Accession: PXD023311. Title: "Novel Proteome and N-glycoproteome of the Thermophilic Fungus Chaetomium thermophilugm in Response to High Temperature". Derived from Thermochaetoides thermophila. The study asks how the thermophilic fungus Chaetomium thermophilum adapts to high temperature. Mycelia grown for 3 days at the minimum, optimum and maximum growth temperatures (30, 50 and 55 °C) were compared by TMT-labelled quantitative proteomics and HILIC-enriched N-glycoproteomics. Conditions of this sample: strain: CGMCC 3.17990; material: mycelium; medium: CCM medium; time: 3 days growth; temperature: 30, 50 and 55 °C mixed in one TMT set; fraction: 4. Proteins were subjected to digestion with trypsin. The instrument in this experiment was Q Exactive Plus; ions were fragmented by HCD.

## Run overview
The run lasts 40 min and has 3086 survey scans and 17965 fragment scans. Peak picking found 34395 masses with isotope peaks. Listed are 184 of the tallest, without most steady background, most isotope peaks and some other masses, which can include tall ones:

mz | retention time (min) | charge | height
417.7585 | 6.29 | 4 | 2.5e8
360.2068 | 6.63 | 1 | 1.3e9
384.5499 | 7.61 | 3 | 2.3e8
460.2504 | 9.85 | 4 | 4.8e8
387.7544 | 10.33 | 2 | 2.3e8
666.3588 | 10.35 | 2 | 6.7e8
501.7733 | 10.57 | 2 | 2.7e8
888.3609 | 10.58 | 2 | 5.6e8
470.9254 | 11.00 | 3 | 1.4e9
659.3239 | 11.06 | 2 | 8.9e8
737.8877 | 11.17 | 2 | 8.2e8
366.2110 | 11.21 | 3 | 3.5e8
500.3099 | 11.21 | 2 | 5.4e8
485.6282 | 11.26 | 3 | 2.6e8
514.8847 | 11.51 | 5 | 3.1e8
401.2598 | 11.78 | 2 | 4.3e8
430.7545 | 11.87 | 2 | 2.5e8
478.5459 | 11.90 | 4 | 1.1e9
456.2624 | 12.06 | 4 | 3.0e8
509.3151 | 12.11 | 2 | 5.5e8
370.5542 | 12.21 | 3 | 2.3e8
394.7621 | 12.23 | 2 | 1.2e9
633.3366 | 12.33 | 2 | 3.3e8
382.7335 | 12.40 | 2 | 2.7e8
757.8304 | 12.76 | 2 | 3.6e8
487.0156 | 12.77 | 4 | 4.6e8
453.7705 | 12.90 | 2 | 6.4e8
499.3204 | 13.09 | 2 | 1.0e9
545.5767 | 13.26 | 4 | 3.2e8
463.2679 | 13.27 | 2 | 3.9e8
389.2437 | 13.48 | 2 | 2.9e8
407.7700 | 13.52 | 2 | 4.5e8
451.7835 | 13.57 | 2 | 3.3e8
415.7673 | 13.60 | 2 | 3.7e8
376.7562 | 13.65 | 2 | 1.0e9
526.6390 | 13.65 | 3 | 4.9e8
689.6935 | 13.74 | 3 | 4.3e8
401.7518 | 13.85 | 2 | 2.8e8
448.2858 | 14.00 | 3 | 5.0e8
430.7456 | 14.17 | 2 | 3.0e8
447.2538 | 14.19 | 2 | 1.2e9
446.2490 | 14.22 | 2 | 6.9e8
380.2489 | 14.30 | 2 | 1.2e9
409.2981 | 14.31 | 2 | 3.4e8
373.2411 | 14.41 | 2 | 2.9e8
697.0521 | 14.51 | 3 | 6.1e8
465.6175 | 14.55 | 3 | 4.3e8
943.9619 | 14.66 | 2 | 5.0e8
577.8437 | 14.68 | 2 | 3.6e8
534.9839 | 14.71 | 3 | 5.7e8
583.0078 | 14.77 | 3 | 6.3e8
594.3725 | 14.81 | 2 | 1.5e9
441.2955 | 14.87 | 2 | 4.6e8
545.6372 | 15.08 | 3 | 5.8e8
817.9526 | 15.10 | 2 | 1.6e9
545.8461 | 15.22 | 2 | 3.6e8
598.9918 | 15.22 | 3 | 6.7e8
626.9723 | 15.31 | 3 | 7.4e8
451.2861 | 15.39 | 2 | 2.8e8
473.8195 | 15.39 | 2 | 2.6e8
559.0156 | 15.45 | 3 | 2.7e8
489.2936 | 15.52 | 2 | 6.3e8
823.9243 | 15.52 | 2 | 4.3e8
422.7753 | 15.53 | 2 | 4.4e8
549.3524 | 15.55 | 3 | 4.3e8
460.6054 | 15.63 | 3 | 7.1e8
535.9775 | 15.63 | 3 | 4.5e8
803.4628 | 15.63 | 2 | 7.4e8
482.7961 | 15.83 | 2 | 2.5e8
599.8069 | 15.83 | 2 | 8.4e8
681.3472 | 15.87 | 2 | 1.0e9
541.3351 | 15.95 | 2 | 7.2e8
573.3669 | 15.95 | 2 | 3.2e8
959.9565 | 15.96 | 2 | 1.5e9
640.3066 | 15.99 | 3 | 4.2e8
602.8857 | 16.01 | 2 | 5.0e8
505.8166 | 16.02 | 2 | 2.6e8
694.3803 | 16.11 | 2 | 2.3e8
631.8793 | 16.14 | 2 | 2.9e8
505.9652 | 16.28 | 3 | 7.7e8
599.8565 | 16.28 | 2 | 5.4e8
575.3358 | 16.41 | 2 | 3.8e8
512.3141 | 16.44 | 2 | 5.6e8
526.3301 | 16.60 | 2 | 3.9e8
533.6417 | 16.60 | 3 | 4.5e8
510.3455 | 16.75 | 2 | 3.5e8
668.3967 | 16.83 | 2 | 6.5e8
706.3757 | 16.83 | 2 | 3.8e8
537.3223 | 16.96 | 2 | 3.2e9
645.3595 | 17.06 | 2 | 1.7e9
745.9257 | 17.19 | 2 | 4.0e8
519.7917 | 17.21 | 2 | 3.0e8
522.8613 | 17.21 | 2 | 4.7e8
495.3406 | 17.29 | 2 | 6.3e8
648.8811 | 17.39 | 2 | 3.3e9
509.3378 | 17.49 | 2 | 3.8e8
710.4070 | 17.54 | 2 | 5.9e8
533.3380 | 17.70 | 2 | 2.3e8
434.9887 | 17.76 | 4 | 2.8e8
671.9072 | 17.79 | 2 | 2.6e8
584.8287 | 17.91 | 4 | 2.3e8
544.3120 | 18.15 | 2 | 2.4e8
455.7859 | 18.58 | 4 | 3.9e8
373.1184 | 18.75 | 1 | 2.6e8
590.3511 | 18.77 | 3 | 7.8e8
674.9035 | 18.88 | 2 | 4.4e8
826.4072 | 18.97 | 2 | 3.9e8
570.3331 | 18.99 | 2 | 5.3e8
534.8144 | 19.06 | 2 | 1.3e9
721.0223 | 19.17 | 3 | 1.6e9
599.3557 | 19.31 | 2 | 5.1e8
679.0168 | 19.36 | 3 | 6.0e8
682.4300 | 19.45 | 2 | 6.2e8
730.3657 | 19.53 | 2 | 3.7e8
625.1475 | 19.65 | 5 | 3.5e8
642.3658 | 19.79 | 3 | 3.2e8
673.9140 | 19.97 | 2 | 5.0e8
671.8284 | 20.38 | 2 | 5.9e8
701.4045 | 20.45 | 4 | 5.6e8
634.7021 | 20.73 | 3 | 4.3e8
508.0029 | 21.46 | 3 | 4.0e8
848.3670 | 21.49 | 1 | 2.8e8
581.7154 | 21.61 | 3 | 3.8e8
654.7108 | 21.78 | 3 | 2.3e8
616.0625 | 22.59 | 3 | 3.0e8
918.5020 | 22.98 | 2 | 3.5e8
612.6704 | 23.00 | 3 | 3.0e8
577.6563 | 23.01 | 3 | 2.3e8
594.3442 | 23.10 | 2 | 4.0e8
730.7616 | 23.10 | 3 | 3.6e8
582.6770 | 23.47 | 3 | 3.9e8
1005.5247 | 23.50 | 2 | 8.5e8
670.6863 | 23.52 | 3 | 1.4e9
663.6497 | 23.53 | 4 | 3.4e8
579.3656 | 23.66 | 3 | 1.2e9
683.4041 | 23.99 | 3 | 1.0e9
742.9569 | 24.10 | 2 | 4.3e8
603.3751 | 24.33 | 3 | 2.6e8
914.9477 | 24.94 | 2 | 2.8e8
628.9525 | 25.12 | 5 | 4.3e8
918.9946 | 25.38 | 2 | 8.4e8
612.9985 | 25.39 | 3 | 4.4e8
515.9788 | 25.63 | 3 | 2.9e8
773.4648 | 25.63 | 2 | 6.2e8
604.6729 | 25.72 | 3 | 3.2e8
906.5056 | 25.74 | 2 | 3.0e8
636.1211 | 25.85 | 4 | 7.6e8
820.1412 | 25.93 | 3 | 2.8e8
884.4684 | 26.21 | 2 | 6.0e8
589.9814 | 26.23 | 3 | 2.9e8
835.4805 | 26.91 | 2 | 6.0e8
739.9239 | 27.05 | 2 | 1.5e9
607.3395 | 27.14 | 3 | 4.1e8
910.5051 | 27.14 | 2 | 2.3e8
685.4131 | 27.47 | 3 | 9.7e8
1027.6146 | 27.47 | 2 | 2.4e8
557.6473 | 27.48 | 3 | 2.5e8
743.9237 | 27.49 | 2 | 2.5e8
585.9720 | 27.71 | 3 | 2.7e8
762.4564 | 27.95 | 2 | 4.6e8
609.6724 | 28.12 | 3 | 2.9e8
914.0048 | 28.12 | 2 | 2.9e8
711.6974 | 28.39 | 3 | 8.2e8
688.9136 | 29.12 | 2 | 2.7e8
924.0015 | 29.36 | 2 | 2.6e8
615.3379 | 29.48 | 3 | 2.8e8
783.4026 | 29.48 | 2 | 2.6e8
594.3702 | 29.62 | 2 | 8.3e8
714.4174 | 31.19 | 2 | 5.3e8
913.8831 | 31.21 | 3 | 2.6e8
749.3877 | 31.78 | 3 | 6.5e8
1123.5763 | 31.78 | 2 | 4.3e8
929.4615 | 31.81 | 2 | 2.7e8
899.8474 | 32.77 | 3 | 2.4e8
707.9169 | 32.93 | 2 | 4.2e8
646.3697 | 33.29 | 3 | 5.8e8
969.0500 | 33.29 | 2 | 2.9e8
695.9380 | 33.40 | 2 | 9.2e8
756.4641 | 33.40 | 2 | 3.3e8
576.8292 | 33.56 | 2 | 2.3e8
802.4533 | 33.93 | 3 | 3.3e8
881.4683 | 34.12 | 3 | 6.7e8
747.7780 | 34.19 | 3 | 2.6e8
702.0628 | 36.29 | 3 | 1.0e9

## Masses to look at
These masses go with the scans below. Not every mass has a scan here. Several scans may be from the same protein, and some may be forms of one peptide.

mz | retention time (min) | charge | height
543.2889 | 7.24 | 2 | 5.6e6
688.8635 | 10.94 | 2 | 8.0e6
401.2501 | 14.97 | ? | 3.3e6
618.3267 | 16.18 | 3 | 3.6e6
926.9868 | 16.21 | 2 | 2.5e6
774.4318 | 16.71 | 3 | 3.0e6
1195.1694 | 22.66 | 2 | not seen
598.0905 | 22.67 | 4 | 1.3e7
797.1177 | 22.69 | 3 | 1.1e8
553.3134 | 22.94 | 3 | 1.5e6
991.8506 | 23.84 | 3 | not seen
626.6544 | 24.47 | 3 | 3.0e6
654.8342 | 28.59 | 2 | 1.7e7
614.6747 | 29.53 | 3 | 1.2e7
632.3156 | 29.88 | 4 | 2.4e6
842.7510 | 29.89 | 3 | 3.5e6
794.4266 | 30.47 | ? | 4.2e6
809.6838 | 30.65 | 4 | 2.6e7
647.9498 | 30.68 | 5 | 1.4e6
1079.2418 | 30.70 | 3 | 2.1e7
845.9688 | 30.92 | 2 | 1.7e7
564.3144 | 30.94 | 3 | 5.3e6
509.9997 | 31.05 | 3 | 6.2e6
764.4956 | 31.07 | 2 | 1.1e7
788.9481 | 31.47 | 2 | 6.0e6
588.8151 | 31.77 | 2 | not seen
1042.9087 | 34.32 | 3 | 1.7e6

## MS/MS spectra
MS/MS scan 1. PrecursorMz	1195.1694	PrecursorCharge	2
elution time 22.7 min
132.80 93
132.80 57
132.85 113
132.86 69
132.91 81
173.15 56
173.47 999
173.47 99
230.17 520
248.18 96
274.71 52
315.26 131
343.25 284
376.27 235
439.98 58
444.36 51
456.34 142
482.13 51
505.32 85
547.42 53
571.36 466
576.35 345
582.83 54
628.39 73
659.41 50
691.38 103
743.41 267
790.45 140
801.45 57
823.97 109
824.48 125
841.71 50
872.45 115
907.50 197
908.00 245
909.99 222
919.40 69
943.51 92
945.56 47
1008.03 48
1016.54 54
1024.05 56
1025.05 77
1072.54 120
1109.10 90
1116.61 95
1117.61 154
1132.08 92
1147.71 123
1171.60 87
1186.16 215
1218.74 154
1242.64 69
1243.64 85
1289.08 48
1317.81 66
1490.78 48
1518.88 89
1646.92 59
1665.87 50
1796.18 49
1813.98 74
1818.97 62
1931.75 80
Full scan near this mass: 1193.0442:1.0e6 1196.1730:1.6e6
Peak labels: 376.27: y1, 505.32: y2, 576.35: y3, 691.38: y4, 790.45: y5, 1147.71: y6, 1218.74: y7, 1317.81: y8, 659.41: y8²⁺, 1646.92: y11, 823.97: y11²⁺, 1818.97: y13, 909.99: y13²⁺, 1024.05: y15²⁺, 343.25: b1, 456.34: b2, 571.36: b3, 628.39: b4, 743.41: b5, 872.45: b6, 1072.54: b8, 1171.60: b9, 1242.64: b10, 1813.98: b13, 907.50: b13²⁺, 315.26: a1, 1186.16: p-H2O²⁺, 230.17: tag ion, 824.48: y11²⁺ iso1, 908.00: b13²⁺ iso1, 1243.64: b10 iso1
Call: [TMT6plex]-IIDGDEAEVAK[TMT6plex]VDAEK[TMT6plex]
Match confidence: 99%
Could also be: n/a
Source protein: Major facilitator superfamily (MFS) profile domain-containing protein (CTHT_0057310, G0SCI1, Chaetomium thermophilum)

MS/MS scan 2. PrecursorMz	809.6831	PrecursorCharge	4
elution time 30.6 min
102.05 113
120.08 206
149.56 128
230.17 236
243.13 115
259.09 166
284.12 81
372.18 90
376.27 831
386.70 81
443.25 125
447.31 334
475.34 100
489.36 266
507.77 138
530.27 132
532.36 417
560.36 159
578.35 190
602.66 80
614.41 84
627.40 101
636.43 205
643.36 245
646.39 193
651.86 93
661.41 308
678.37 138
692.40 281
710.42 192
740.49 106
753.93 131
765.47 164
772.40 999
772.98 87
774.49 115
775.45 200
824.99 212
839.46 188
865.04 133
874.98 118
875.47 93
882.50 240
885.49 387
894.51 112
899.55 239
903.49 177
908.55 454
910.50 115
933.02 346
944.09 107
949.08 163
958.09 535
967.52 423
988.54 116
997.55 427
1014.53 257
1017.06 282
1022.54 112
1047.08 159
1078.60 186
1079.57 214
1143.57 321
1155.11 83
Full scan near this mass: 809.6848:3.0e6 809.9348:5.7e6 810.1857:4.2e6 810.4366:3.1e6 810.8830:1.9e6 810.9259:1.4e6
Peak labels: 376.27: y1, 489.36: y2, 636.43: y3, 765.47: y4, 894.51: y5, 1078.60: y7, 775.45: y9²⁺, 824.99: y10²⁺, 882.50: y11²⁺, 933.02: y12²⁺, 997.55: y13²⁺, 1047.08: y14²⁺, 530.27: b3, 643.36: b4, 772.40: b5, 885.49: b6, 1014.53: b7, 1143.57: b8, 1022.54: b14²⁺, 1079.57: b15²⁺, 988.54: y13-H2O²⁺, 243.13: int. LE, 259.09: int. EE, 372.18: int. EIE, 102.05: imm. E, 120.08: imm. F, 230.17: tag ion
Call: [TMT6plex]-ANN[Deamidated]LEIEEVETDVK[TMT6plex]NPSEEFLK[TMT6plex]
Match confidence: 50%
Could also be: [TMT6plex]-AN[Deamidated]NLEIEEVETDVK[TMT6plex]NPSEEFLK[TMT6plex] (50%)
Source protein: Elongation factor 1-gamma-like protein (CTHT_0067860, G0SGX0, Chaetomium thermophilum)

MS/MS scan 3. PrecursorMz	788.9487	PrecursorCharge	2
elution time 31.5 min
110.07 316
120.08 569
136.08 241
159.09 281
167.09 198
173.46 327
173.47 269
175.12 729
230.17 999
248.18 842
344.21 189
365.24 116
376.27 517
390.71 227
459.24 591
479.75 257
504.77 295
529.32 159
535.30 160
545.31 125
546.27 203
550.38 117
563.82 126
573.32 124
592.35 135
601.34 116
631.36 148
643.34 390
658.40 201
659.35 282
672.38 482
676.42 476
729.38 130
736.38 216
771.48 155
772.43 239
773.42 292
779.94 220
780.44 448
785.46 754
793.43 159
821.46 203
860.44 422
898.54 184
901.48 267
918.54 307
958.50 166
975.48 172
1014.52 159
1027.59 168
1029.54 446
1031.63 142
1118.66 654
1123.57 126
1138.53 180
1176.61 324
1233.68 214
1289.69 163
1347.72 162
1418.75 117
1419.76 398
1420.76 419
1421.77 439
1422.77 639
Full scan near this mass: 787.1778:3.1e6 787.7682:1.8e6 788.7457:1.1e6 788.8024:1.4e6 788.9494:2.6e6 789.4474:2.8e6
Peak labels: 175.12: y1, 676.42: y6, 918.54: y8, 1031.63: y9, 1118.66: y10, 1233.68: y11, 344.21: b1, 459.24: b2, 546.27: b3, 659.35: b4, 901.48: b6, 958.50: b7, 1029.54: b8, 1176.61: b9, 1289.69: b10, 631.36: a4, 779.94: p-H2O²⁺, 780.44: p-NH3²⁺, 120.08: imm. F, 230.17: tag ion
Call: [TMT6plex]-NDSIIEGAFLIR
Match confidence: 99%
Could also be: n/a
Source protein: Elongation factor 1-gamma-like protein (CTHT_0067860, G0SGX0, Chaetomium thermophilum)

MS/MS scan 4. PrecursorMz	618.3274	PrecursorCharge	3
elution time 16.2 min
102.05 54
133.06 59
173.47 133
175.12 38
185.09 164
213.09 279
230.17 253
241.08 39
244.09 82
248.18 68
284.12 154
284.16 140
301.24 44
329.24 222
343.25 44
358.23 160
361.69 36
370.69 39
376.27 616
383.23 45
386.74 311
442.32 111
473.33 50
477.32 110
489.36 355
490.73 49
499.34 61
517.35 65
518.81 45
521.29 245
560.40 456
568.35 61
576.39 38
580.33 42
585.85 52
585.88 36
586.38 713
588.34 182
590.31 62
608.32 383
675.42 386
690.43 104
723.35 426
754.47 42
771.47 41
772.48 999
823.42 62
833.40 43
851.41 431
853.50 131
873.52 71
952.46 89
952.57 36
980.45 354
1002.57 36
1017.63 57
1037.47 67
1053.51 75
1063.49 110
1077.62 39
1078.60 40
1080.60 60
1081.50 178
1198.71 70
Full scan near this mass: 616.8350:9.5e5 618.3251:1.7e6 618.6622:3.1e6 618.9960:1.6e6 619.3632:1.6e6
Peak labels: 376.27: y1, 489.36: y2, 560.40: y3, 675.42: y4, 772.48: y5, 386.74: y5²⁺, 873.52: y6, 1002.57: y7, 358.23: b1, 521.29: b2, 608.32: b3, 723.35: b4, 851.41: b5, 980.45: b6, 1081.50: b7, 754.47: y5-H2O, 590.31: b3-H2O, 833.40: b5-H2O, 1063.49: b7-H2O, 580.33: a3, 823.42: a5, 952.46: a6, 1053.51: a7, 185.09: int. PD-CO, 213.09: int. PD, 244.09: int. N[Deamidated]Q, 284.12: int. PDA, 102.05: imm. E, 230.17: tag ion
Call: [TMT6plex]-QYSN[Deamidated]QETPDALK[TMT6plex]
Match confidence: 95%
Could also be: n/a
Source protein: Elongation factor 1-gamma-like protein (CTHT_0067860, G0SGX0, Chaetomium thermophilum)

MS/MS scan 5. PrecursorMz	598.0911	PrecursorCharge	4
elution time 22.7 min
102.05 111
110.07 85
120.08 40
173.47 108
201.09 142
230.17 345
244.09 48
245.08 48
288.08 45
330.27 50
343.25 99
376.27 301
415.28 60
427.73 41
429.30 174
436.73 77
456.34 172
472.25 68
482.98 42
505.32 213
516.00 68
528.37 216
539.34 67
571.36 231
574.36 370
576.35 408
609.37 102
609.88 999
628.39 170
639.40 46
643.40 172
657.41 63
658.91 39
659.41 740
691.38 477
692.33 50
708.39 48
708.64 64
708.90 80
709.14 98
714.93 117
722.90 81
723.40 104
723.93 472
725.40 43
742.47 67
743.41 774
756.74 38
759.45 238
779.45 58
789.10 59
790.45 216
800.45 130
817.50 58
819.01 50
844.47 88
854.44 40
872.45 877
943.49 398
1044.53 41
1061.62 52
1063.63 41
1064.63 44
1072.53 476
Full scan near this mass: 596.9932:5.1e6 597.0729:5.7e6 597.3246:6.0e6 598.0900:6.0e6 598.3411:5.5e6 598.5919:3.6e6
Same neutral mass as scan 1, at another charge and at about the same time. The peaks in common include that scan's b6, b8, y1, y2, y3, y4, y5 and y8²⁺.
Peak labels: 376.27: y1, 505.32: y2, 576.35: y3, 691.38: y4, 790.45: y5, 574.36: y6²⁺, 609.88: y7²⁺, 659.41: y8²⁺, 723.93: y9²⁺, 759.45: y10²⁺, 343.25: b1, 456.34: b2, 571.36: b3, 628.39: b4, 743.41: b5, 872.45: b6, 943.49: b7, 1072.53: b8, 800.45: b11²⁺, 714.93: y9-H2O²⁺, 725.40: b5-H2O, 854.44: b6-H2O, 1044.53: a8, 201.09: int. EA, 245.08: int. DE, 288.08: int. DGD, 429.30: int. AK[TMT6plex], 528.37: int. VAK[TMT6plex], 643.40: int. AK[TMT6plex]VD, 657.41: int. EVAK[TMT6plex], 102.05: imm. E, 230.17: tag ion
Call: [TMT6plex]-IIDGDEAEVAK[TMT6plex]VDAEK[TMT6plex]
Match confidence: 99%
Could also be: n/a
Source protein: Major facilitator superfamily (MFS) profile domain-containing protein (CTHT_0057310, G0SCI1, Chaetomium thermophilum)

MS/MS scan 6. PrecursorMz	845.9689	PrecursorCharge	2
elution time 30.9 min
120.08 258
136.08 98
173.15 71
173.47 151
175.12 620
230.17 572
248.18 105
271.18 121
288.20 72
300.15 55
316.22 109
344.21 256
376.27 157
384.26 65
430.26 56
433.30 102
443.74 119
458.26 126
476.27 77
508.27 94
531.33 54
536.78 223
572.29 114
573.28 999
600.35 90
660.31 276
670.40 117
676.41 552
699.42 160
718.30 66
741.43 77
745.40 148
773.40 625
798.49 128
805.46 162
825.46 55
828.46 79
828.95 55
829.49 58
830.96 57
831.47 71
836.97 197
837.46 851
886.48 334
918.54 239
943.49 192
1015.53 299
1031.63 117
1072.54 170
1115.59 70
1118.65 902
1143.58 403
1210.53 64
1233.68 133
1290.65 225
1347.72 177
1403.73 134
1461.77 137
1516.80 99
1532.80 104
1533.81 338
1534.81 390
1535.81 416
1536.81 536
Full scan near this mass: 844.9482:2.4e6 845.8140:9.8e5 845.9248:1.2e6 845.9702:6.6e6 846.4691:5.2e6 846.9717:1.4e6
Against scan 3, this peptide measures about 114.04 Da heavier. The peaks in common include that scan's b1, y1, y6, y8, y9, y10 and y11. Shifted by that mass: that scan's b2 to 573.28 (b3 here), b3 to 660.31 (b4 here), b4 to 773.40 (b5 here), b6 to 1015.53 (b7 here), b7 to 1072.54 (b8 here).
Peak labels: 175.12: y1, 288.20: y2, 676.41: y6, 805.46: y7, 918.54: y8, 1031.63: y9, 1118.65: y10, 1233.68: y11, 1347.72: y12, 344.21: b1, 458.26: b2, 573.28: b3, 660.31: b4, 773.40: b5, 886.48: b6, 1015.53: b7, 1072.54: b8, 1143.58: b9, 1290.65: b10, 1403.73: b11, 271.18: y2-NH3, 384.26: y3-NH3, 531.33: y4-NH3, 316.22: a1, 430.26: a2, 745.40: a5, 1115.59: a9, 836.97: p-H2O²⁺, 837.46: p-NH3²⁺, 300.15: int. IEG, 120.08: imm. F, 230.17: tag ion
Call: [TMT6plex]-NNDSIIEGAFLIR
Match confidence: 99%
Could also be: n/a
Source protein: Elongation factor 1-gamma-like protein (CTHT_0067860, G0SGX0, Chaetomium thermophilum)
Probable co-eluting peptide: [TMT6plex]-VGVDVEDISAINTDNDTFLDR/3 at m/z 846.43, with 600.35: b4, 699.42: b5, 828.46: b6, 943.49: b7, 1210.53: y10

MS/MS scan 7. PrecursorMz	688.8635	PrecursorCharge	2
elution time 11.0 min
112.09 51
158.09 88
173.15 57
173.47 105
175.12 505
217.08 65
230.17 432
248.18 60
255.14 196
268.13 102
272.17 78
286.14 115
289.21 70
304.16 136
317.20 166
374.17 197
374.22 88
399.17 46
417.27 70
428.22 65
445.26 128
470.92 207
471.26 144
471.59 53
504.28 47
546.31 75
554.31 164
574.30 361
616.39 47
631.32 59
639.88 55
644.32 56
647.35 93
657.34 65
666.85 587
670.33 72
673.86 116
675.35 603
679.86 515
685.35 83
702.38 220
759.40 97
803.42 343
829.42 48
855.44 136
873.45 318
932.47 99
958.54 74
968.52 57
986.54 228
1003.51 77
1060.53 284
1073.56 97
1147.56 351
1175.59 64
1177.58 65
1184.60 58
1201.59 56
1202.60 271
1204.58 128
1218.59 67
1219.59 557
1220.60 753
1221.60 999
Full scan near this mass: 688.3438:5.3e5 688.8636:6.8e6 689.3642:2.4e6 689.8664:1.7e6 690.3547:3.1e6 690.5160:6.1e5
Peak labels: 175.12: y1, 304.16: y2, 504.28: y4, 702.38: y6, 803.42: y7, 932.47: y8, 1003.51: y9, 1060.53: y10, 317.20: b1, 374.22: b2, 445.26: b3, 574.30: b4, 675.35: b5, 873.45: b7, 986.54: b8, 1073.56: b9, 1202.60: b10, 158.09: y1-NH3, 374.17: y3-NH3, 685.35: y6-NH3, 657.34: b5-H2O, 855.44: b7-H2O, 968.52: b8-H2O, 1184.60: b10-H2O, 289.21: a1, 417.27: a3, 546.31: a4, 647.35: a5, 958.54: a8, 679.86: p-H2O²⁺, 217.08: int. SE, 112.09: imm. R-NH3, 230.17: tag ion
Call: [TMT6plex]-SGAETPTISER
Match confidence: 99%
Could also be: n/a
Source protein: Kinesin-like protein (CTHT_0034320, G0S663, Chaetomium thermophilum)

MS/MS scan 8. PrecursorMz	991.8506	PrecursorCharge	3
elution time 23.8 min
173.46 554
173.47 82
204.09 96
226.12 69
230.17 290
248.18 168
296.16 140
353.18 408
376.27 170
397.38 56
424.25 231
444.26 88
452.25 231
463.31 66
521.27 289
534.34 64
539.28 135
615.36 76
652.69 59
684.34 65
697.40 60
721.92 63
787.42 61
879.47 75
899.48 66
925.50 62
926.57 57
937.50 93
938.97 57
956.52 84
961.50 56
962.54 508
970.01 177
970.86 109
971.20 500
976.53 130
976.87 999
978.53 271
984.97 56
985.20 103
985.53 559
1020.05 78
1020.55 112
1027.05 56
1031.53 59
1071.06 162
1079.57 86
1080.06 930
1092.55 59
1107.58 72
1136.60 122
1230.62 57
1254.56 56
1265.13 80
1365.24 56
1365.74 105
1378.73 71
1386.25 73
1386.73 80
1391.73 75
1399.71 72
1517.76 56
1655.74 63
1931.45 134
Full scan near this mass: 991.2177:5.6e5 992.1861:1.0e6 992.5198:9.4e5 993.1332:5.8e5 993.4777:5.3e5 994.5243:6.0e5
Peak labels: nothing assigned
Call: not identified

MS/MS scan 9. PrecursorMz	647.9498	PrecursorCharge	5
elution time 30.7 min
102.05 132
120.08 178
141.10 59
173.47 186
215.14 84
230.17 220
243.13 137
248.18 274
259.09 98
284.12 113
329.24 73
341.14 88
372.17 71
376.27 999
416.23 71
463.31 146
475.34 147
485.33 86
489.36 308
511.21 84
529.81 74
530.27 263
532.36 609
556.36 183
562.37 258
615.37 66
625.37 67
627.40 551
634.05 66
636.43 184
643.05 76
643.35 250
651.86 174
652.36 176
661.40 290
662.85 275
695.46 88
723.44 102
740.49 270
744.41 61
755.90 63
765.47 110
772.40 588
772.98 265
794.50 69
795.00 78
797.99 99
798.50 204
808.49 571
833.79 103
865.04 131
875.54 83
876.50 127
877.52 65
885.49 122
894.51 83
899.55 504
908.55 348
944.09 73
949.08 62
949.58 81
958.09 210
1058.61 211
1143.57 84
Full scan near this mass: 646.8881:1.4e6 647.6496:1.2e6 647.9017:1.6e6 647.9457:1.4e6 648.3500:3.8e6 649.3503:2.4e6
Peak labels: 376.27: y1, 489.36: y2, 636.43: y3, 765.47: y4, 894.51: y5, 416.23: b2, 530.27: b3, 643.35: b4, 772.40: b5, 885.49: b6, 1143.57: b8, 876.50: y5-H2O, 615.37: a4, 744.41: a5, 372.17: int. EIE, 102.05: imm. E, 120.08: imm. F, 230.17: tag ion
Call: [TMT6plex]-AN[Deamidated]NLEIEEVETDVK[TMT6plex]NPSEEFLK[TMT6plex]
Match confidence: 90%
Could also be: [TMT6plex]-ANN[Deamidated]LEIEEVETDVK[TMT6plex]NPSEEFLK[TMT6plex] (5%)
Source protein: Elongation factor 1-gamma-like protein (CTHT_0067860, G0SGX0, Chaetomium thermophilum)

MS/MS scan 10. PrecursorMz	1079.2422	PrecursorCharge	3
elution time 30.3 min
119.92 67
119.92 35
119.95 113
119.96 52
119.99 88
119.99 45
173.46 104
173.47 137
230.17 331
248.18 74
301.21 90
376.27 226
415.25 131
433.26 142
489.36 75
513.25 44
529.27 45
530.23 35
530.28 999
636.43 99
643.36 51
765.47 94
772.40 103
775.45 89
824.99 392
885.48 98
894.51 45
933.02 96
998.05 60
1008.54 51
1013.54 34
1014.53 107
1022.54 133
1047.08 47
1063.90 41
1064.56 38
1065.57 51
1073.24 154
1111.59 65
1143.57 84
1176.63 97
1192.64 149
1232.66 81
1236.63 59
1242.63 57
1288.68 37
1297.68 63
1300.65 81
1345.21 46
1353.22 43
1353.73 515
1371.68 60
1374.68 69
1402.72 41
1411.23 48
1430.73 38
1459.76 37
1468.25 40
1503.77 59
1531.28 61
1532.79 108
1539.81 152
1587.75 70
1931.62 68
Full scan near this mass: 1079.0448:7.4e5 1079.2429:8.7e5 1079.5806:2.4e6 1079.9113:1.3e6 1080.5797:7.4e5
Same neutral mass as scan 9, in a different charge state and at about the same time. A modification may sit on another residue here, which would move the fragments between the two sites. The peaks in common include scan 9's b5, b6, b8, y1, y2, y3, y4 and y5.
Peak labels: 376.27: y1, 489.36: y2, 636.43: y3, 765.47: y4, 894.51: y5, 1192.64: y8, 775.45: y9²⁺, 824.99: y10²⁺, 933.02: y12²⁺, 1047.08: y14²⁺, 1111.59: y15²⁺, 1232.66: y17²⁺, 1353.73: y19²⁺, 1411.23: y20²⁺, 1468.25: y21²⁺, 301.21: b1, 415.25: b2, 530.28: b3, 643.36: b4, 772.40: b5, 885.48: b6, 1014.53: b7, 1143.57: b8, 1242.63: b9, 1371.68: b10, 1587.75: b12, 1022.54: b14²⁺, 1300.65: b19²⁺, 1430.73: b21²⁺, 1288.68: y18-NH3²⁺, 1345.21: y19-NH3²⁺, 1402.72: y20-NH3²⁺, 1459.76: y21-NH3²⁺, 513.25: b3-NH3, 1013.54: b14-H2O²⁺, 1073.24: p-H2O³⁺, 230.17: tag ion
Call: [TMT6plex]-ANN[Deamidated]LEIEEVETDVK[TMT6plex]NPSEEFLK[TMT6plex]
Match confidence: 98%
Could also be: n/a
Source protein: Elongation factor 1-gamma-like protein (CTHT_0067860, G0SGX0, Chaetomium thermophilum)

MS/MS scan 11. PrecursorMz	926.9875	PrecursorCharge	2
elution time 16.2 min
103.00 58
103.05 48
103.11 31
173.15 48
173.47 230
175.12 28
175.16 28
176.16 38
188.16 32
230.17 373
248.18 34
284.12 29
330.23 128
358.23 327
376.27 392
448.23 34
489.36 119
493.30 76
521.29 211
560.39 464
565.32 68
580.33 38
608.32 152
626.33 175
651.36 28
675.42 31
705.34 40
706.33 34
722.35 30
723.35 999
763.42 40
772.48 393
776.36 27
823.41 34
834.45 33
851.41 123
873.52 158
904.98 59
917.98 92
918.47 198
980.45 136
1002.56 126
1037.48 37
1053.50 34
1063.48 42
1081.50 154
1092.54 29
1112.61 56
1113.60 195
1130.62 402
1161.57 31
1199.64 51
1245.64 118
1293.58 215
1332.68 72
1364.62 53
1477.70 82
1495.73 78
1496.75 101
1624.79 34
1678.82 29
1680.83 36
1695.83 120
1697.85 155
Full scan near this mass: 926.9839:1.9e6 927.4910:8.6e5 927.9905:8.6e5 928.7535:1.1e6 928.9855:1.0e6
The same neutral mass as scan 4, at another charge and at about the same time. Shared peaks include that scan's b7, y1, y2, y3, y4, y5, y6 and y7.
Peak labels: 376.27: y1, 489.36: y2, 560.39: y3, 675.42: y4, 772.48: y5, 873.52: y6, 1002.56: y7, 1130.62: y8, 1245.64: y9, 1332.68: y10, 1495.73: y11, 358.23: b1, 521.29: b2, 608.32: b3, 723.35: b4, 851.41: b5, 980.45: b6, 1081.50: b7, 1293.58: b9, 1364.62: b10, 1477.70: b11, 1112.61: y8-H2O, 1113.60: y8-NH3, 705.34: b4-H2O, 706.33: b4-NH3, 1063.48: b7-H2O, 330.23: a1, 493.30: a2, 580.33: a3, 823.41: a5, 1053.50: a7, 917.98: p-H2O²⁺, 918.47: p-NH3²⁺, 284.12: int. PDA, 230.17: tag ion
Call: [TMT6plex]-QYSN[Deamidated]QETPDALK[TMT6plex]
Match confidence: 99%
Could also be: n/a
Source protein: Elongation factor 1-gamma-like protein (CTHT_0067860, G0SGX0, Chaetomium thermophilum)

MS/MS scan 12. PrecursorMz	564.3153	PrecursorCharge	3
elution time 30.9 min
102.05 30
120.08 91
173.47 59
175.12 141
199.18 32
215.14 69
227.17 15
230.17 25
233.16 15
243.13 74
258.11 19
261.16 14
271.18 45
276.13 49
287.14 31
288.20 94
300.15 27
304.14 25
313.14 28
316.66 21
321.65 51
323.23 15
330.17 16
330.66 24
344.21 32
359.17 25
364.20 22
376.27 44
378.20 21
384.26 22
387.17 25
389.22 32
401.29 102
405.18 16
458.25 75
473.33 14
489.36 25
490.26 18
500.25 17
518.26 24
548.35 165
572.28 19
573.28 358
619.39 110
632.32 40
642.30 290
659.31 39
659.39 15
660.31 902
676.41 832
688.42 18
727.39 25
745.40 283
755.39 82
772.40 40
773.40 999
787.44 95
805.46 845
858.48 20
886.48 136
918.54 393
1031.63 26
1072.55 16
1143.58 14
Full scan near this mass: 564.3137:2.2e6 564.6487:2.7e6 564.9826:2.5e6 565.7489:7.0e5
Same neutral mass as scan 6, in a different charge state and at about the same time. Recurring here: that scan's b8, b9, y1, y2, y6, y7, y8 and y9.
Peak labels: 175.12: y1, 288.20: y2, 401.29: y3, 548.35: y4, 619.39: y5, 676.41: y6, 805.46: y7, 918.54: y8, 1031.63: y9, 344.21: b1, 458.25: b2, 573.28: b3, 660.31: b4, 773.40: b5, 886.48: b6, 1072.55: b8, 1143.58: b9, 271.18: y2-NH3, 384.26: y3-NH3, 659.39: y6-NH3, 787.44: y7-H2O, 642.30: b4-H2O, 755.39: b5-H2O, 632.32: a4, 745.40: a5, 858.48: a6, 199.18: int. II-CO, 215.14: int. IE-CO, 227.17: int. II, 233.16: int. FL-CO, 243.13: int. IE, 258.11: int. EGA, 261.16: int. FL, 276.13: int. GAF, 300.15: int. IEG, 389.22: int. GAFL, 405.18: int. EGAF, 102.05: imm. E, 120.08: imm. F, 230.17: tag ion
Call: [TMT6plex]-NNDSIIEGAFLIR
Match confidence: 99%
Could also be: n/a
Source protein: Elongation factor 1-gamma-like protein (CTHT_0067860, G0SGX0, Chaetomium thermophilum)

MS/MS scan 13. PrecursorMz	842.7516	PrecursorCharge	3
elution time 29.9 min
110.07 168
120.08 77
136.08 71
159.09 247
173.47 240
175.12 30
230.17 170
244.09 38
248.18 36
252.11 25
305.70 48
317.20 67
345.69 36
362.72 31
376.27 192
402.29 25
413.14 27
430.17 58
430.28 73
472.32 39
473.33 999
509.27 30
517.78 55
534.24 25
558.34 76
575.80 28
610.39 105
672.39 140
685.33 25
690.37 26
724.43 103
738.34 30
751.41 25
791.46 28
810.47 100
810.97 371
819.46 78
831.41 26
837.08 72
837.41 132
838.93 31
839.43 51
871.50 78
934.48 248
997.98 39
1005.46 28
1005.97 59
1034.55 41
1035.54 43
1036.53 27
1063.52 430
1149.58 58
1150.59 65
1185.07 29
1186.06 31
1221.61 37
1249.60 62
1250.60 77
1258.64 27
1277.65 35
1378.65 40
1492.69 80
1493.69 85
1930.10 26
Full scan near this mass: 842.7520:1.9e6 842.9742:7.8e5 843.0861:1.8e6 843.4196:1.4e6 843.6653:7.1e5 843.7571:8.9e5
Peak labels: 376.27: y1, 473.33: y2, 610.39: y3, 305.70: y3²⁺, 724.43: y4, 362.72: y4²⁺, 871.50: y5, 1034.55: y6, 517.78: y6²⁺, 1149.58: y7, 1277.65: y8, 317.20: b1, 430.28: b2, 558.34: b3, 672.39: b4, 819.46: b5, 934.48: b6, 1063.52: b7, 1249.60: b8, 1492.69: b10, 509.27: y6-NH3²⁺, 402.29: a2, 791.46: a5, 1221.61: a8, 837.08: p-NH3³⁺, 244.09: int. QD, 252.11: int. NH, 430.17: int. WQD, 110.07: imm. H, 120.08: imm. F, 136.08: imm. Y, 159.09: imm. W, 230.17: tag ion, 837.41: p-NH3³⁺ iso1, 1035.54: y6 iso1, 1150.59: y7 iso1, 1250.60: b8 iso1, 1493.69: b10 iso1
Call: [TMT6plex]-SIQNFDEWQDYFNHPK[TMT6plex]
Match confidence: 99%
Could also be: n/a
Source protein: Major facilitator superfamily (MFS) profile domain-containing protein (CTHT_0057310, G0SCI1, Chaetomium thermophilum)

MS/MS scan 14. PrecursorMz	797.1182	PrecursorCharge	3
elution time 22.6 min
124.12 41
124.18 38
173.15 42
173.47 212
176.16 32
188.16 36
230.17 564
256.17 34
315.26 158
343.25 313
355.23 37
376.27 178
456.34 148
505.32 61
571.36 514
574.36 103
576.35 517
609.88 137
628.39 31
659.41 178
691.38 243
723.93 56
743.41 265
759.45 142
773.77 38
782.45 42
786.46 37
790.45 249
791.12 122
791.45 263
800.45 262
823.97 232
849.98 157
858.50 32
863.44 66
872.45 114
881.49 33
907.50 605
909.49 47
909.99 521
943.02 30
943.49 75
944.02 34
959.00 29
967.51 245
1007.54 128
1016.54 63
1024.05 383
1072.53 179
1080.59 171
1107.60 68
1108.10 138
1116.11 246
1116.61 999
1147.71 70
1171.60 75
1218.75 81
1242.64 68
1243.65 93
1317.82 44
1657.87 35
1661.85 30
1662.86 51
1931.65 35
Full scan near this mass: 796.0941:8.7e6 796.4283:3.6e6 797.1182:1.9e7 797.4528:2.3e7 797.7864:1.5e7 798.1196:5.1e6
The same neutral mass as scan 5, at another charge and at about the same time. The peaks in common include scan 5's y3, y4, y5, y6²⁺, y7²⁺, y8²⁺, y9²⁺ and y10²⁺.
Peak labels: 376.27: y1, 505.32: y2, 576.35: y3, 691.38: y4, 790.45: y5, 1147.71: y6, 574.36: y6²⁺, 1218.75: y7, 609.88: y7²⁺, 1317.82: y8, 659.41: y8²⁺, 723.93: y9²⁺, 759.45: y10²⁺, 823.97: y11²⁺, 881.49: y12²⁺, 909.99: y13²⁺, 967.51: y14²⁺, 1024.05: y15²⁺, 343.25: b1, 456.34: b2, 571.36: b3, 628.39: b4, 743.41: b5, 872.45: b6, 943.49: b7, 1072.53: b8, 1171.60: b9, 1242.64: b10, 800.45: b11²⁺, 849.98: b12²⁺, 907.50: b13²⁺, 943.02: b14²⁺, 1007.54: b15²⁺, 959.00: y14-NH3²⁺, 315.26: a1, 791.12: p-H2O³⁺, 791.45: p-NH3³⁺, 230.17: tag ion, 1243.65: b10 iso1
Call: [TMT6plex]-IIDGDEAEVAK[TMT6plex]VDAEK[TMT6plex]
Match confidence: 99%
Could also be: n/a
Source protein: Major facilitator superfamily (MFS) profile domain-containing protein (CTHT_0057310, G0SCI1, Chaetomium thermophilum)

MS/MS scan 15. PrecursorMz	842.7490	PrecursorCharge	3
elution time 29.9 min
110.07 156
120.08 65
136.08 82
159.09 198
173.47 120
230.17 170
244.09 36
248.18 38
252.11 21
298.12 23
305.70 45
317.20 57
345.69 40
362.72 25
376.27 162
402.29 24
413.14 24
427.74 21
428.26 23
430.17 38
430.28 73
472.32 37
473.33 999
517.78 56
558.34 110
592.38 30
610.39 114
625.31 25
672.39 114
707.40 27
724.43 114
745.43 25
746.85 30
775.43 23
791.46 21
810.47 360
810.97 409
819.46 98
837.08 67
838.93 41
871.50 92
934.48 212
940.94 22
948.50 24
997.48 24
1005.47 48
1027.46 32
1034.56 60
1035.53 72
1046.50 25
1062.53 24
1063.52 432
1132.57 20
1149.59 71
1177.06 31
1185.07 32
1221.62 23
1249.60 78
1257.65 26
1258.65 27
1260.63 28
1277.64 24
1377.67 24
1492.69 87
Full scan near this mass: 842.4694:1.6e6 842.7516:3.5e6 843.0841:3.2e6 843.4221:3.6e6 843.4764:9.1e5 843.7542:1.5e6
Same precursor as scan 13 and at about the same time. Recurring here: that scan's y3²⁺, y4, y4²⁺, y5, y6, y6²⁺, y7 and y8.
Peak labels: 376.27: y1, 473.33: y2, 610.39: y3, 305.70: y3²⁺, 724.43: y4, 362.72: y4²⁺, 871.50: y5, 1034.56: y6, 517.78: y6²⁺, 1149.59: y7, 1277.64: y8, 317.20: b1, 430.28: b2, 558.34: b3, 672.39: b4, 819.46: b5, 934.48: b6, 1063.52: b7, 1249.60: b8, 1377.67: b9, 1492.69: b10, 1027.46: b14²⁺, 592.38: y3-H2O, 707.40: y4-NH3, 427.74: y5-NH3²⁺, 1132.57: y7-NH3, 1260.63: y8-NH3, 1046.50: b7-NH3, 402.29: a2, 791.46: a5, 1035.53: a7, 837.08: p-NH3³⁺, 244.09: int. QD, 252.11: int. NH, 430.17: int. WQD, 110.07: imm. H, 120.08: imm. F, 136.08: imm. Y, 159.09: imm. W, 230.17: tag ion
Call: [TMT6plex]-SIQNFDEWQDYFNHPK[TMT6plex]
Match confidence: 99%
Could also be: n/a
Source protein: Major facilitator superfamily (MFS) profile domain-containing protein (CTHT_0057310, G0SCI1, Chaetomium thermophilum)

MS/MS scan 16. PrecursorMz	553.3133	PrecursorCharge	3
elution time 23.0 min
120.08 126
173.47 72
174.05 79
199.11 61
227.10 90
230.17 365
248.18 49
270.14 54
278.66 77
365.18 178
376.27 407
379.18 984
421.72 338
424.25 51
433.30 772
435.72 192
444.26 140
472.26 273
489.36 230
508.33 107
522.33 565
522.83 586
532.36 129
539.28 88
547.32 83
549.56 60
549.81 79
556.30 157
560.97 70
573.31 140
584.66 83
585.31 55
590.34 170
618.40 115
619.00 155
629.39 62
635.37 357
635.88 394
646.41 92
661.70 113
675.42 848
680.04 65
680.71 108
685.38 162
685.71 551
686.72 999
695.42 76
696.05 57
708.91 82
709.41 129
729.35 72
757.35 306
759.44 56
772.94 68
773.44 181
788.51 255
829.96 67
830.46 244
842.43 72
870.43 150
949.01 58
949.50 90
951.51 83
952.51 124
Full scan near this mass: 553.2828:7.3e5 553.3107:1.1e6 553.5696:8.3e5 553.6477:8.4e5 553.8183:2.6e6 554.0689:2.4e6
Peak labels: 376.27: y1, 489.36: y2, 675.42: y4, 788.51: y5, 230.17: tag ion
Call: [TMT6plex]-EEGLPDIDALK[TMT6plex]
Match confidence: 90%
Could also be: n/a
Source protein: Uncharacterized protein (CTHT_0054120, G0SBM6, Chaetomium thermophilum)

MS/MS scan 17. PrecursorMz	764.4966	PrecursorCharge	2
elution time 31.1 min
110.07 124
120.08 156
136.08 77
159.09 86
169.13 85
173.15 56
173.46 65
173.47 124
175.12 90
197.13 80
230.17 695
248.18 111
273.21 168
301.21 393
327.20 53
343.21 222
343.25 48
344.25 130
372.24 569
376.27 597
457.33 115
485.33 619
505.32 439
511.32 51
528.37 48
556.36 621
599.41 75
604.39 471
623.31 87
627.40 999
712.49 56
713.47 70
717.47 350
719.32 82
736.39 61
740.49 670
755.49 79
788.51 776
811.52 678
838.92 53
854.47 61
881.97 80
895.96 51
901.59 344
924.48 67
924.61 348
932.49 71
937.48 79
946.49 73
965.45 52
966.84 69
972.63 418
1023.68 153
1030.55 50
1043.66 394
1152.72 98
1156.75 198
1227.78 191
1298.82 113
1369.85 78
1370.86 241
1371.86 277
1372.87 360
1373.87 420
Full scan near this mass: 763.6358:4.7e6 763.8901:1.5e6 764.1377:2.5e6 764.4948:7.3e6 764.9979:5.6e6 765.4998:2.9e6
Peak labels: 376.27: y1, 505.32: y2, 604.39: y3, 717.47: y4, 788.51: y5, 901.59: y6, 972.63: y7, 1043.66: y8, 1156.75: y9, 1227.78: y10, 301.21: b1, 372.24: b2, 485.33: b3, 556.36: b4, 627.40: b5, 740.49: b6, 811.52: b7, 924.61: b8, 1023.68: b9, 1152.72: b10, 273.21: a1, 344.25: a2, 457.33: a3, 528.37: a4, 599.41: a5, 712.49: a6, 755.49: p-H2O²⁺, 327.20: int. ALAA, 230.17: tag ion
Call: [TMT6plex]-AALAAIAIVEK[TMT6plex]
Match confidence: 99%
Could also be: n/a
Source protein: Elongation factor 1-gamma-like protein (CTHT_0067860, G0SGX0, Chaetomium thermophilum)

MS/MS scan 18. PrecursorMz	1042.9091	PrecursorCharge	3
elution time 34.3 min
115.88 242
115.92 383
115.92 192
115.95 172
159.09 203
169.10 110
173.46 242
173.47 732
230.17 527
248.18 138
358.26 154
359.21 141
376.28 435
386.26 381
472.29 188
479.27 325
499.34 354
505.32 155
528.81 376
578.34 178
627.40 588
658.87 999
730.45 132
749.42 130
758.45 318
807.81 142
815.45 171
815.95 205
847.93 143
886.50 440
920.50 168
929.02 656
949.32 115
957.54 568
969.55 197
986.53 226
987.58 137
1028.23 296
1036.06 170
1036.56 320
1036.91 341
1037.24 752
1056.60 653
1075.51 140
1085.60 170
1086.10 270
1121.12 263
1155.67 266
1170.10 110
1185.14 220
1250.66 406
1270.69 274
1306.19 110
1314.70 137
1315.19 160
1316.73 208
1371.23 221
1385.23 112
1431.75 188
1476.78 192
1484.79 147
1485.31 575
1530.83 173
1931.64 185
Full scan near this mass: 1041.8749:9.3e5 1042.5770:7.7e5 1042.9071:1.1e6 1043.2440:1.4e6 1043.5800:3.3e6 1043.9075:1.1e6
Peak labels: 376.28: y1, 505.32: y2, 1316.73: y9, 658.87: y9²⁺, 1431.75: y10, 1530.83: y11, 815.45: y12²⁺, 929.02: y14²⁺, 986.53: y15²⁺, 1036.06: y16²⁺, 1085.60: y17²⁺, 1121.12: y18²⁺, 1185.14: y19²⁺, 1250.66: y20²⁺, 1314.70: y21²⁺, 1371.23: y22²⁺, 386.26: b2, 499.34: b3, 627.40: b4, 758.45: b5, 886.50: b6, 957.54: b7, 1056.60: b8, 1155.67: b9, 1270.69: b10, 969.55: y6-NH3, 920.50: y14-NH3²⁺, 358.26: a2, 730.45: a5, 1036.91: p-H2O³⁺, 1037.24: p-NH3³⁺, 230.17: tag ion, 815.95: y12²⁺ iso1, 1036.56: y16²⁺ iso1, 1086.10: y17²⁺ iso1
Call: [TMT6plex]-GVLQMQAVVDQVVVDTTQPVREEK[TMT6plex]
Match confidence: 99%
Could also be: n/a
Source protein: Uncharacterized protein (CTHT_0064890, G0SG35, Chaetomium thermophilum)

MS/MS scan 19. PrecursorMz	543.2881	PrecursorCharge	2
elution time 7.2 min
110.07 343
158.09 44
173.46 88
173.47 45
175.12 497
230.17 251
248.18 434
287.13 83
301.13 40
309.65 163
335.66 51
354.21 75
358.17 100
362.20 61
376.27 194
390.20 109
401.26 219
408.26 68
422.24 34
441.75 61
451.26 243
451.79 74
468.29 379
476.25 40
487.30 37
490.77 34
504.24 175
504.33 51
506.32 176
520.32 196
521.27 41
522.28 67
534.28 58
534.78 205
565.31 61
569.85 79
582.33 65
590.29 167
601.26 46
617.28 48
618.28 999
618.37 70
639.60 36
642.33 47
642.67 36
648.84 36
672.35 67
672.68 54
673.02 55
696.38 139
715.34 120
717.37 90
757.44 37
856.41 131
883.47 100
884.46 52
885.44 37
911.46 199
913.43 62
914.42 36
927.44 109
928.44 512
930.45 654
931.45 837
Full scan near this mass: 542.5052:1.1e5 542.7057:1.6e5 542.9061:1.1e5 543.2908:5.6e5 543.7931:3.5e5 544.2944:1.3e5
Peak labels: 175.12: y1, 468.29: y4, 582.33: y5, 696.38: y6, 390.20: b1, 504.24: b2, 618.28: b3, 715.34: b4, 911.46: b6, 158.09: y1-NH3, 354.21: y3-NH3, 451.26: y4-NH3, 565.31: y5-NH3, 601.26: b3-NH3, 362.20: a1, 476.25: a2, 590.29: a3, 883.47: a6, 534.28: p-H2O²⁺, 534.78: p-NH3²⁺, 230.17: tag ion
Call: [TMT6plex]-C[Carbamidomethyl]NNPPVR
Match confidence: 99%
Could also be: n/a
Source protein: Palmitoyl-protein thioesterase 1 (CTHT_0037260, G0S7W8, Chaetomium thermophilum)

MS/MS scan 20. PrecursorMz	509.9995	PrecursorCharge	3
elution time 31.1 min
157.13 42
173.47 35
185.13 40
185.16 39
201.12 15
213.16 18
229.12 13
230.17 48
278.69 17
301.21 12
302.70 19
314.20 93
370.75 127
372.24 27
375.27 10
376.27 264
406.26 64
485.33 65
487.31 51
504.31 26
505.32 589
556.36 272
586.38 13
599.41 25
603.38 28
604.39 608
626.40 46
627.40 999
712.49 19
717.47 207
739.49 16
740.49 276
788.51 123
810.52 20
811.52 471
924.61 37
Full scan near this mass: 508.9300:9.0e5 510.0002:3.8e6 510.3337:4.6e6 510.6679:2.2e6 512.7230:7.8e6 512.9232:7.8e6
The same neutral mass as scan 17, in a different charge state and at about the same time. Recurring here: scan 17's b6, b7, b8, y1, y2, y3, y4 and y5.
Peak labels: 376.27: y1, 505.32: y2, 604.39: y3, 302.70: y3²⁺, 717.47: y4, 788.51: y5, 301.21: b1, 372.24: b2, 485.33: b3, 556.36: b4, 627.40: b5, 740.49: b6, 811.52: b7, 924.61: b8, 487.31: y2-H2O, 586.38: y3-H2O, 599.41: a5, 712.49: a6, 157.13: int. AL-CO, 185.13: int. AL, 185.16: int. IV-CO, 201.12: int. VE-CO, 213.16: int. IV, 229.12: int. VE, 230.17: tag ion
Call: [TMT6plex]-AALAAIAIVEK[TMT6plex]
Match confidence: 99%
Could also be: n/a
Source protein: Elongation factor 1-gamma-like protein (CTHT_0067860, G0SGX0, Chaetomium thermophilum)

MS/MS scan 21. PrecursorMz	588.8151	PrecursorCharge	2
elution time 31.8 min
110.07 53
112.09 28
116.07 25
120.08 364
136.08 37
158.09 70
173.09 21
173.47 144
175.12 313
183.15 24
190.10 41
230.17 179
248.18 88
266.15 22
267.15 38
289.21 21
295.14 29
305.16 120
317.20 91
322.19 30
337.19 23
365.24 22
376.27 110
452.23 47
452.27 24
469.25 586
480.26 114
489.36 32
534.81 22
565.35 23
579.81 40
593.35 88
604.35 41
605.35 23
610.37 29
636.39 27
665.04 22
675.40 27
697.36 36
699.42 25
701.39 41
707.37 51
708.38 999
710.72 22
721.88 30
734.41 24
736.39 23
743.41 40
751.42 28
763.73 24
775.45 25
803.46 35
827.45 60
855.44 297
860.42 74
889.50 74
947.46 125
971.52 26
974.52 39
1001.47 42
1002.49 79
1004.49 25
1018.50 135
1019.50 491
Peak labels: 175.12: y1, 322.19: y2, 469.25: y3, 697.36: y5, 860.42: y6, 317.20: b1, 480.26: b2, 593.35: b3, 708.38: b4, 855.44: b5, 158.09: y1-NH3, 305.16: y2-NH3, 452.23: y3-NH3, 289.21: a1, 452.27: a2, 565.35: a3, 827.45: a5, 579.81: p-H2O²⁺, 267.15: int. FF-CO, 295.14: int. FF, 112.09: imm. R-NH3, 120.08: imm. F, 136.08: imm. Y, 230.17: tag ion
Call: [TMT6plex]-SYLDFFR
Match confidence: 99%
Could also be: n/a
Source protein: Major facilitator superfamily (MFS) profile domain-containing protein (CTHT_0057310, G0SCI1, Chaetomium thermophilum)

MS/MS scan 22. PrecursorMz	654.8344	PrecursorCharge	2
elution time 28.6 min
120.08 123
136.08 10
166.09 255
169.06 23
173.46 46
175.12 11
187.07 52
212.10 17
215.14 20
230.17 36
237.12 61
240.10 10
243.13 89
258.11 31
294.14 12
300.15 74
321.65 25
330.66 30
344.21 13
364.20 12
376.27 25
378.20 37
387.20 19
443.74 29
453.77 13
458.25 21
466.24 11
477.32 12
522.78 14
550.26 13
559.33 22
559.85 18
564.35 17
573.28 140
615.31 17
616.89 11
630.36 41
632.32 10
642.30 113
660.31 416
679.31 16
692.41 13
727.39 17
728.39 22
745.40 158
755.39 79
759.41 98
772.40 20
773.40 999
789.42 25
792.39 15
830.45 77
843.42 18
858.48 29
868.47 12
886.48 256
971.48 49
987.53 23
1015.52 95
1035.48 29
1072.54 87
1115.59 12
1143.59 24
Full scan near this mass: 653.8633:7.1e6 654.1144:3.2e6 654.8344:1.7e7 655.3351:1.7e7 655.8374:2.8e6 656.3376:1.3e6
Against scan 6, the neutral mass is about 382.27 Da lighter. Recurring here: that scan's b2, b3, b4, b5, b6, b7, b8 and b9. Shifted by that mass: scan 6's y6 to 294.14 (y3 here).
Peak labels: 166.09: y1, 237.12: y2, 294.14: y3, 344.21: b1, 458.25: b2, 573.28: b3, 660.31: b4, 773.40: b5, 886.48: b6, 1015.52: b7, 1072.54: b8, 1143.59: b9, 642.30: b4-H2O, 755.39: b5-H2O, 868.47: b6-H2O, 632.32: a4, 745.40: a5, 858.48: a6, 987.53: a7, 1115.59: a9, 169.06: int. EG-H2O, 187.07: int. EG, 215.14: int. IE-CO, 240.10: int. EGA-H2O, 243.13: int. IE, 258.11: int. EGA, 300.15: int. IEG, 120.08: imm. F, 230.17: tag ion
Call: [TMT6plex]-NNDSIIEGAF
Match confidence: 99%
Could also be: n/a
Source protein: Elongation factor 1-gamma-like protein (CTHT_0067860, G0SGX0, Chaetomium thermophilum)

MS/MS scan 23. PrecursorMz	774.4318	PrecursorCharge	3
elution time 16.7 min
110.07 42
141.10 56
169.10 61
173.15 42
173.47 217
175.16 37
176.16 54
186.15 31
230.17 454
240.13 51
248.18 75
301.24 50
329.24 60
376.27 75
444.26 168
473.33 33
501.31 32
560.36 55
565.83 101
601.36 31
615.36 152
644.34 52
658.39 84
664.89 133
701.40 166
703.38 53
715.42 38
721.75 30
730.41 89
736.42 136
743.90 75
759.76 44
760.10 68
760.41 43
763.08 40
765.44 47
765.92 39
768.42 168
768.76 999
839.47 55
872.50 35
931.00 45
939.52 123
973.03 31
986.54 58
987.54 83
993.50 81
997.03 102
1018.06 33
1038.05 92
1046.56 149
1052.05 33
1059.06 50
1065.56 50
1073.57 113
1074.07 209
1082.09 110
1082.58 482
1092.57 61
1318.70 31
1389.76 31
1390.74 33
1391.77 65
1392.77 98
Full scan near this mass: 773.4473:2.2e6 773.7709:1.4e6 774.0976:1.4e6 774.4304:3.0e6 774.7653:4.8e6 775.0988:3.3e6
Peak labels: 993.50: y6, 1092.57: y7, 839.47: y10²⁺, 939.52: y12²⁺, 997.03: y13²⁺, 329.24: b1, 444.26: b2, 644.34: b4, 501.31: b5²⁺, 565.83: b6²⁺, 615.36: b7²⁺, 664.89: b8²⁺, 715.42: b9²⁺, 931.00: y12-NH3²⁺, 301.24: a1, 768.42: p-H2O³⁺, 768.76: p-NH3³⁺, 230.17: tag ion
Call: [TMT6plex]-VDAEK[TMT6plex]EVVTK[TMT6plex]E[Carbamidomethyl]ESN
Match confidence: 40%
Could also be: [TMT6plex]-VDAEK[TMT6plex]EVVTK[TMT6plex]EE[Carbamidomethyl]SN (35%); something unlisted (25%)
Source protein: Major facilitator superfamily (MFS) profile domain-containing protein (CTHT_0057310, G0SCI1, Chaetomium thermophilum), if the peptide is right

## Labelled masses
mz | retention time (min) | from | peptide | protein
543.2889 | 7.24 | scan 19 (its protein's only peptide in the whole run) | [TMT6plex]-C[Carbamidomethyl]NNPPVR | Palmitoyl-protein thioesterase 1 (G0S7W8) (rests on one peptide)
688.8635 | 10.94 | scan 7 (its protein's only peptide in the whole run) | [TMT6plex]-SGAETPTISER | Kinesin-like protein (G0S663) (rests on one peptide)
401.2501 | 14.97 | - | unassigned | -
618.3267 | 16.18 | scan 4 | [TMT6plex]-QYSN[Deamidated]QETPDALK[TMT6plex] | Elongation factor 1-gamma-like protein (G0SGX0)
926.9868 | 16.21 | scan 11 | [TMT6plex]-QYSN[Deamidated]QETPDALK[TMT6plex] | Elongation factor 1-gamma-like protein (G0SGX0)
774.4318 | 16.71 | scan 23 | [TMT6plex]-VDAEK[TMT6plex]EVVTK[TMT6plex]E[Carbamidomethyl]ESN (only a guess) | Major facilitator superfamily (MFS) profile domain-containing protein (G0SCI1), if the peptide is right
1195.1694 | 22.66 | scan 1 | [TMT6plex]-IIDGDEAEVAK[TMT6plex]VDAEK[TMT6plex] | Major facilitator superfamily (MFS) profile domain-containing protein (G0SCI1)
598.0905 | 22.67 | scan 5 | [TMT6plex]-IIDGDEAEVAK[TMT6plex]VDAEK[TMT6plex] | Major facilitator superfamily (MFS) profile domain-containing protein (G0SCI1)
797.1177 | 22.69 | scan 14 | [TMT6plex]-IIDGDEAEVAK[TMT6plex]VDAEK[TMT6plex] | Major facilitator superfamily (MFS) profile domain-containing protein (G0SCI1)
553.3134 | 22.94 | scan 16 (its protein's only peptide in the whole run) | [TMT6plex]-EEGLPDIDALK[TMT6plex] | Uncharacterized protein (G0SBM6) (rests on one peptide)
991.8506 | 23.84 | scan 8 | unassigned | -
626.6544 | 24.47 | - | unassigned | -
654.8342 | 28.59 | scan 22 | [TMT6plex]-NNDSIIEGAF | Elongation factor 1-gamma-like protein (G0SGX0)
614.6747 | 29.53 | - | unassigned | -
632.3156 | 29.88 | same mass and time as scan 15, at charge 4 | [TMT6plex]-SIQNFDEWQDYFNHPK[TMT6plex] | Major facilitator superfamily (MFS) profile domain-containing protein (G0SCI1)
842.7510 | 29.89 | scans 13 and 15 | [TMT6plex]-SIQNFDEWQDYFNHPK[TMT6plex] | Major facilitator superfamily (MFS) profile domain-containing protein (G0SCI1)
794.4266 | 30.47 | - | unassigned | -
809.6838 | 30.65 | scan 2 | [TMT6plex]-ANN[Deamidated]LEIEEVETDVK[TMT6plex]NPSEEFLK[TMT6plex] (site uncertain) | Elongation factor 1-gamma-like protein (G0SGX0)
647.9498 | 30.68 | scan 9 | [TMT6plex]-AN[Deamidated]NLEIEEVETDVK[TMT6plex]NPSEEFLK[TMT6plex] (site uncertain) | Elongation factor 1-gamma-like protein (G0SGX0)
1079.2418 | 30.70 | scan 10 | [TMT6plex]-ANN[Deamidated]LEIEEVETDVK[TMT6plex]NPSEEFLK[TMT6plex] | Elongation factor 1-gamma-like protein (G0SGX0)
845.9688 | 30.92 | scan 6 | [TMT6plex]-NNDSIIEGAFLIR | Elongation factor 1-gamma-like protein (G0SGX0)
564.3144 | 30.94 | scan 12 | [TMT6plex]-NNDSIIEGAFLIR | Elongation factor 1-gamma-like protein (G0SGX0)
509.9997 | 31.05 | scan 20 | [TMT6plex]-AALAAIAIVEK[TMT6plex] | Elongation factor 1-gamma-like protein (G0SGX0)
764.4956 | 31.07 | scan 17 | [TMT6plex]-AALAAIAIVEK[TMT6plex] | Elongation factor 1-gamma-like protein (G0SGX0)
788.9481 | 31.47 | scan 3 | [TMT6plex]-NDSIIEGAFLIR | Elongation factor 1-gamma-like protein (G0SGX0)
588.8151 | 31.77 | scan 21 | [TMT6plex]-SYLDFFR | Major facilitator superfamily (MFS) profile domain-containing protein (G0SCI1)
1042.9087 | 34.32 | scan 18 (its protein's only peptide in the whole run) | [TMT6plex]-GVLQMQAVVDQVVVDTTQPVREEK[TMT6plex] | Uncharacterized protein (G0SG35) (rests on one peptide)

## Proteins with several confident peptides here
- Scans 1, 5, 13, 14, 15 and 21: 3 peptides of Major facilitator superfamily (MFS) profile domain-containing protein (CTHT_0057310, G0SCI1, Chaetomium thermophilum). These scans cover residues 57-72, 272-278 and 488-503 of its 512 residues. Scan 23 may belong here too.
- Scans 2, 3, 4, 6, 9, 10, 11, 12, 17, 20 and 22: 6 peptides of Elongation factor 1-gamma-like protein (CTHT_0067860, G0SGX0, Chaetomium thermophilum). These scans cover residues 24-45, 132-142, 273-284 and 342-354 of its 413 residues.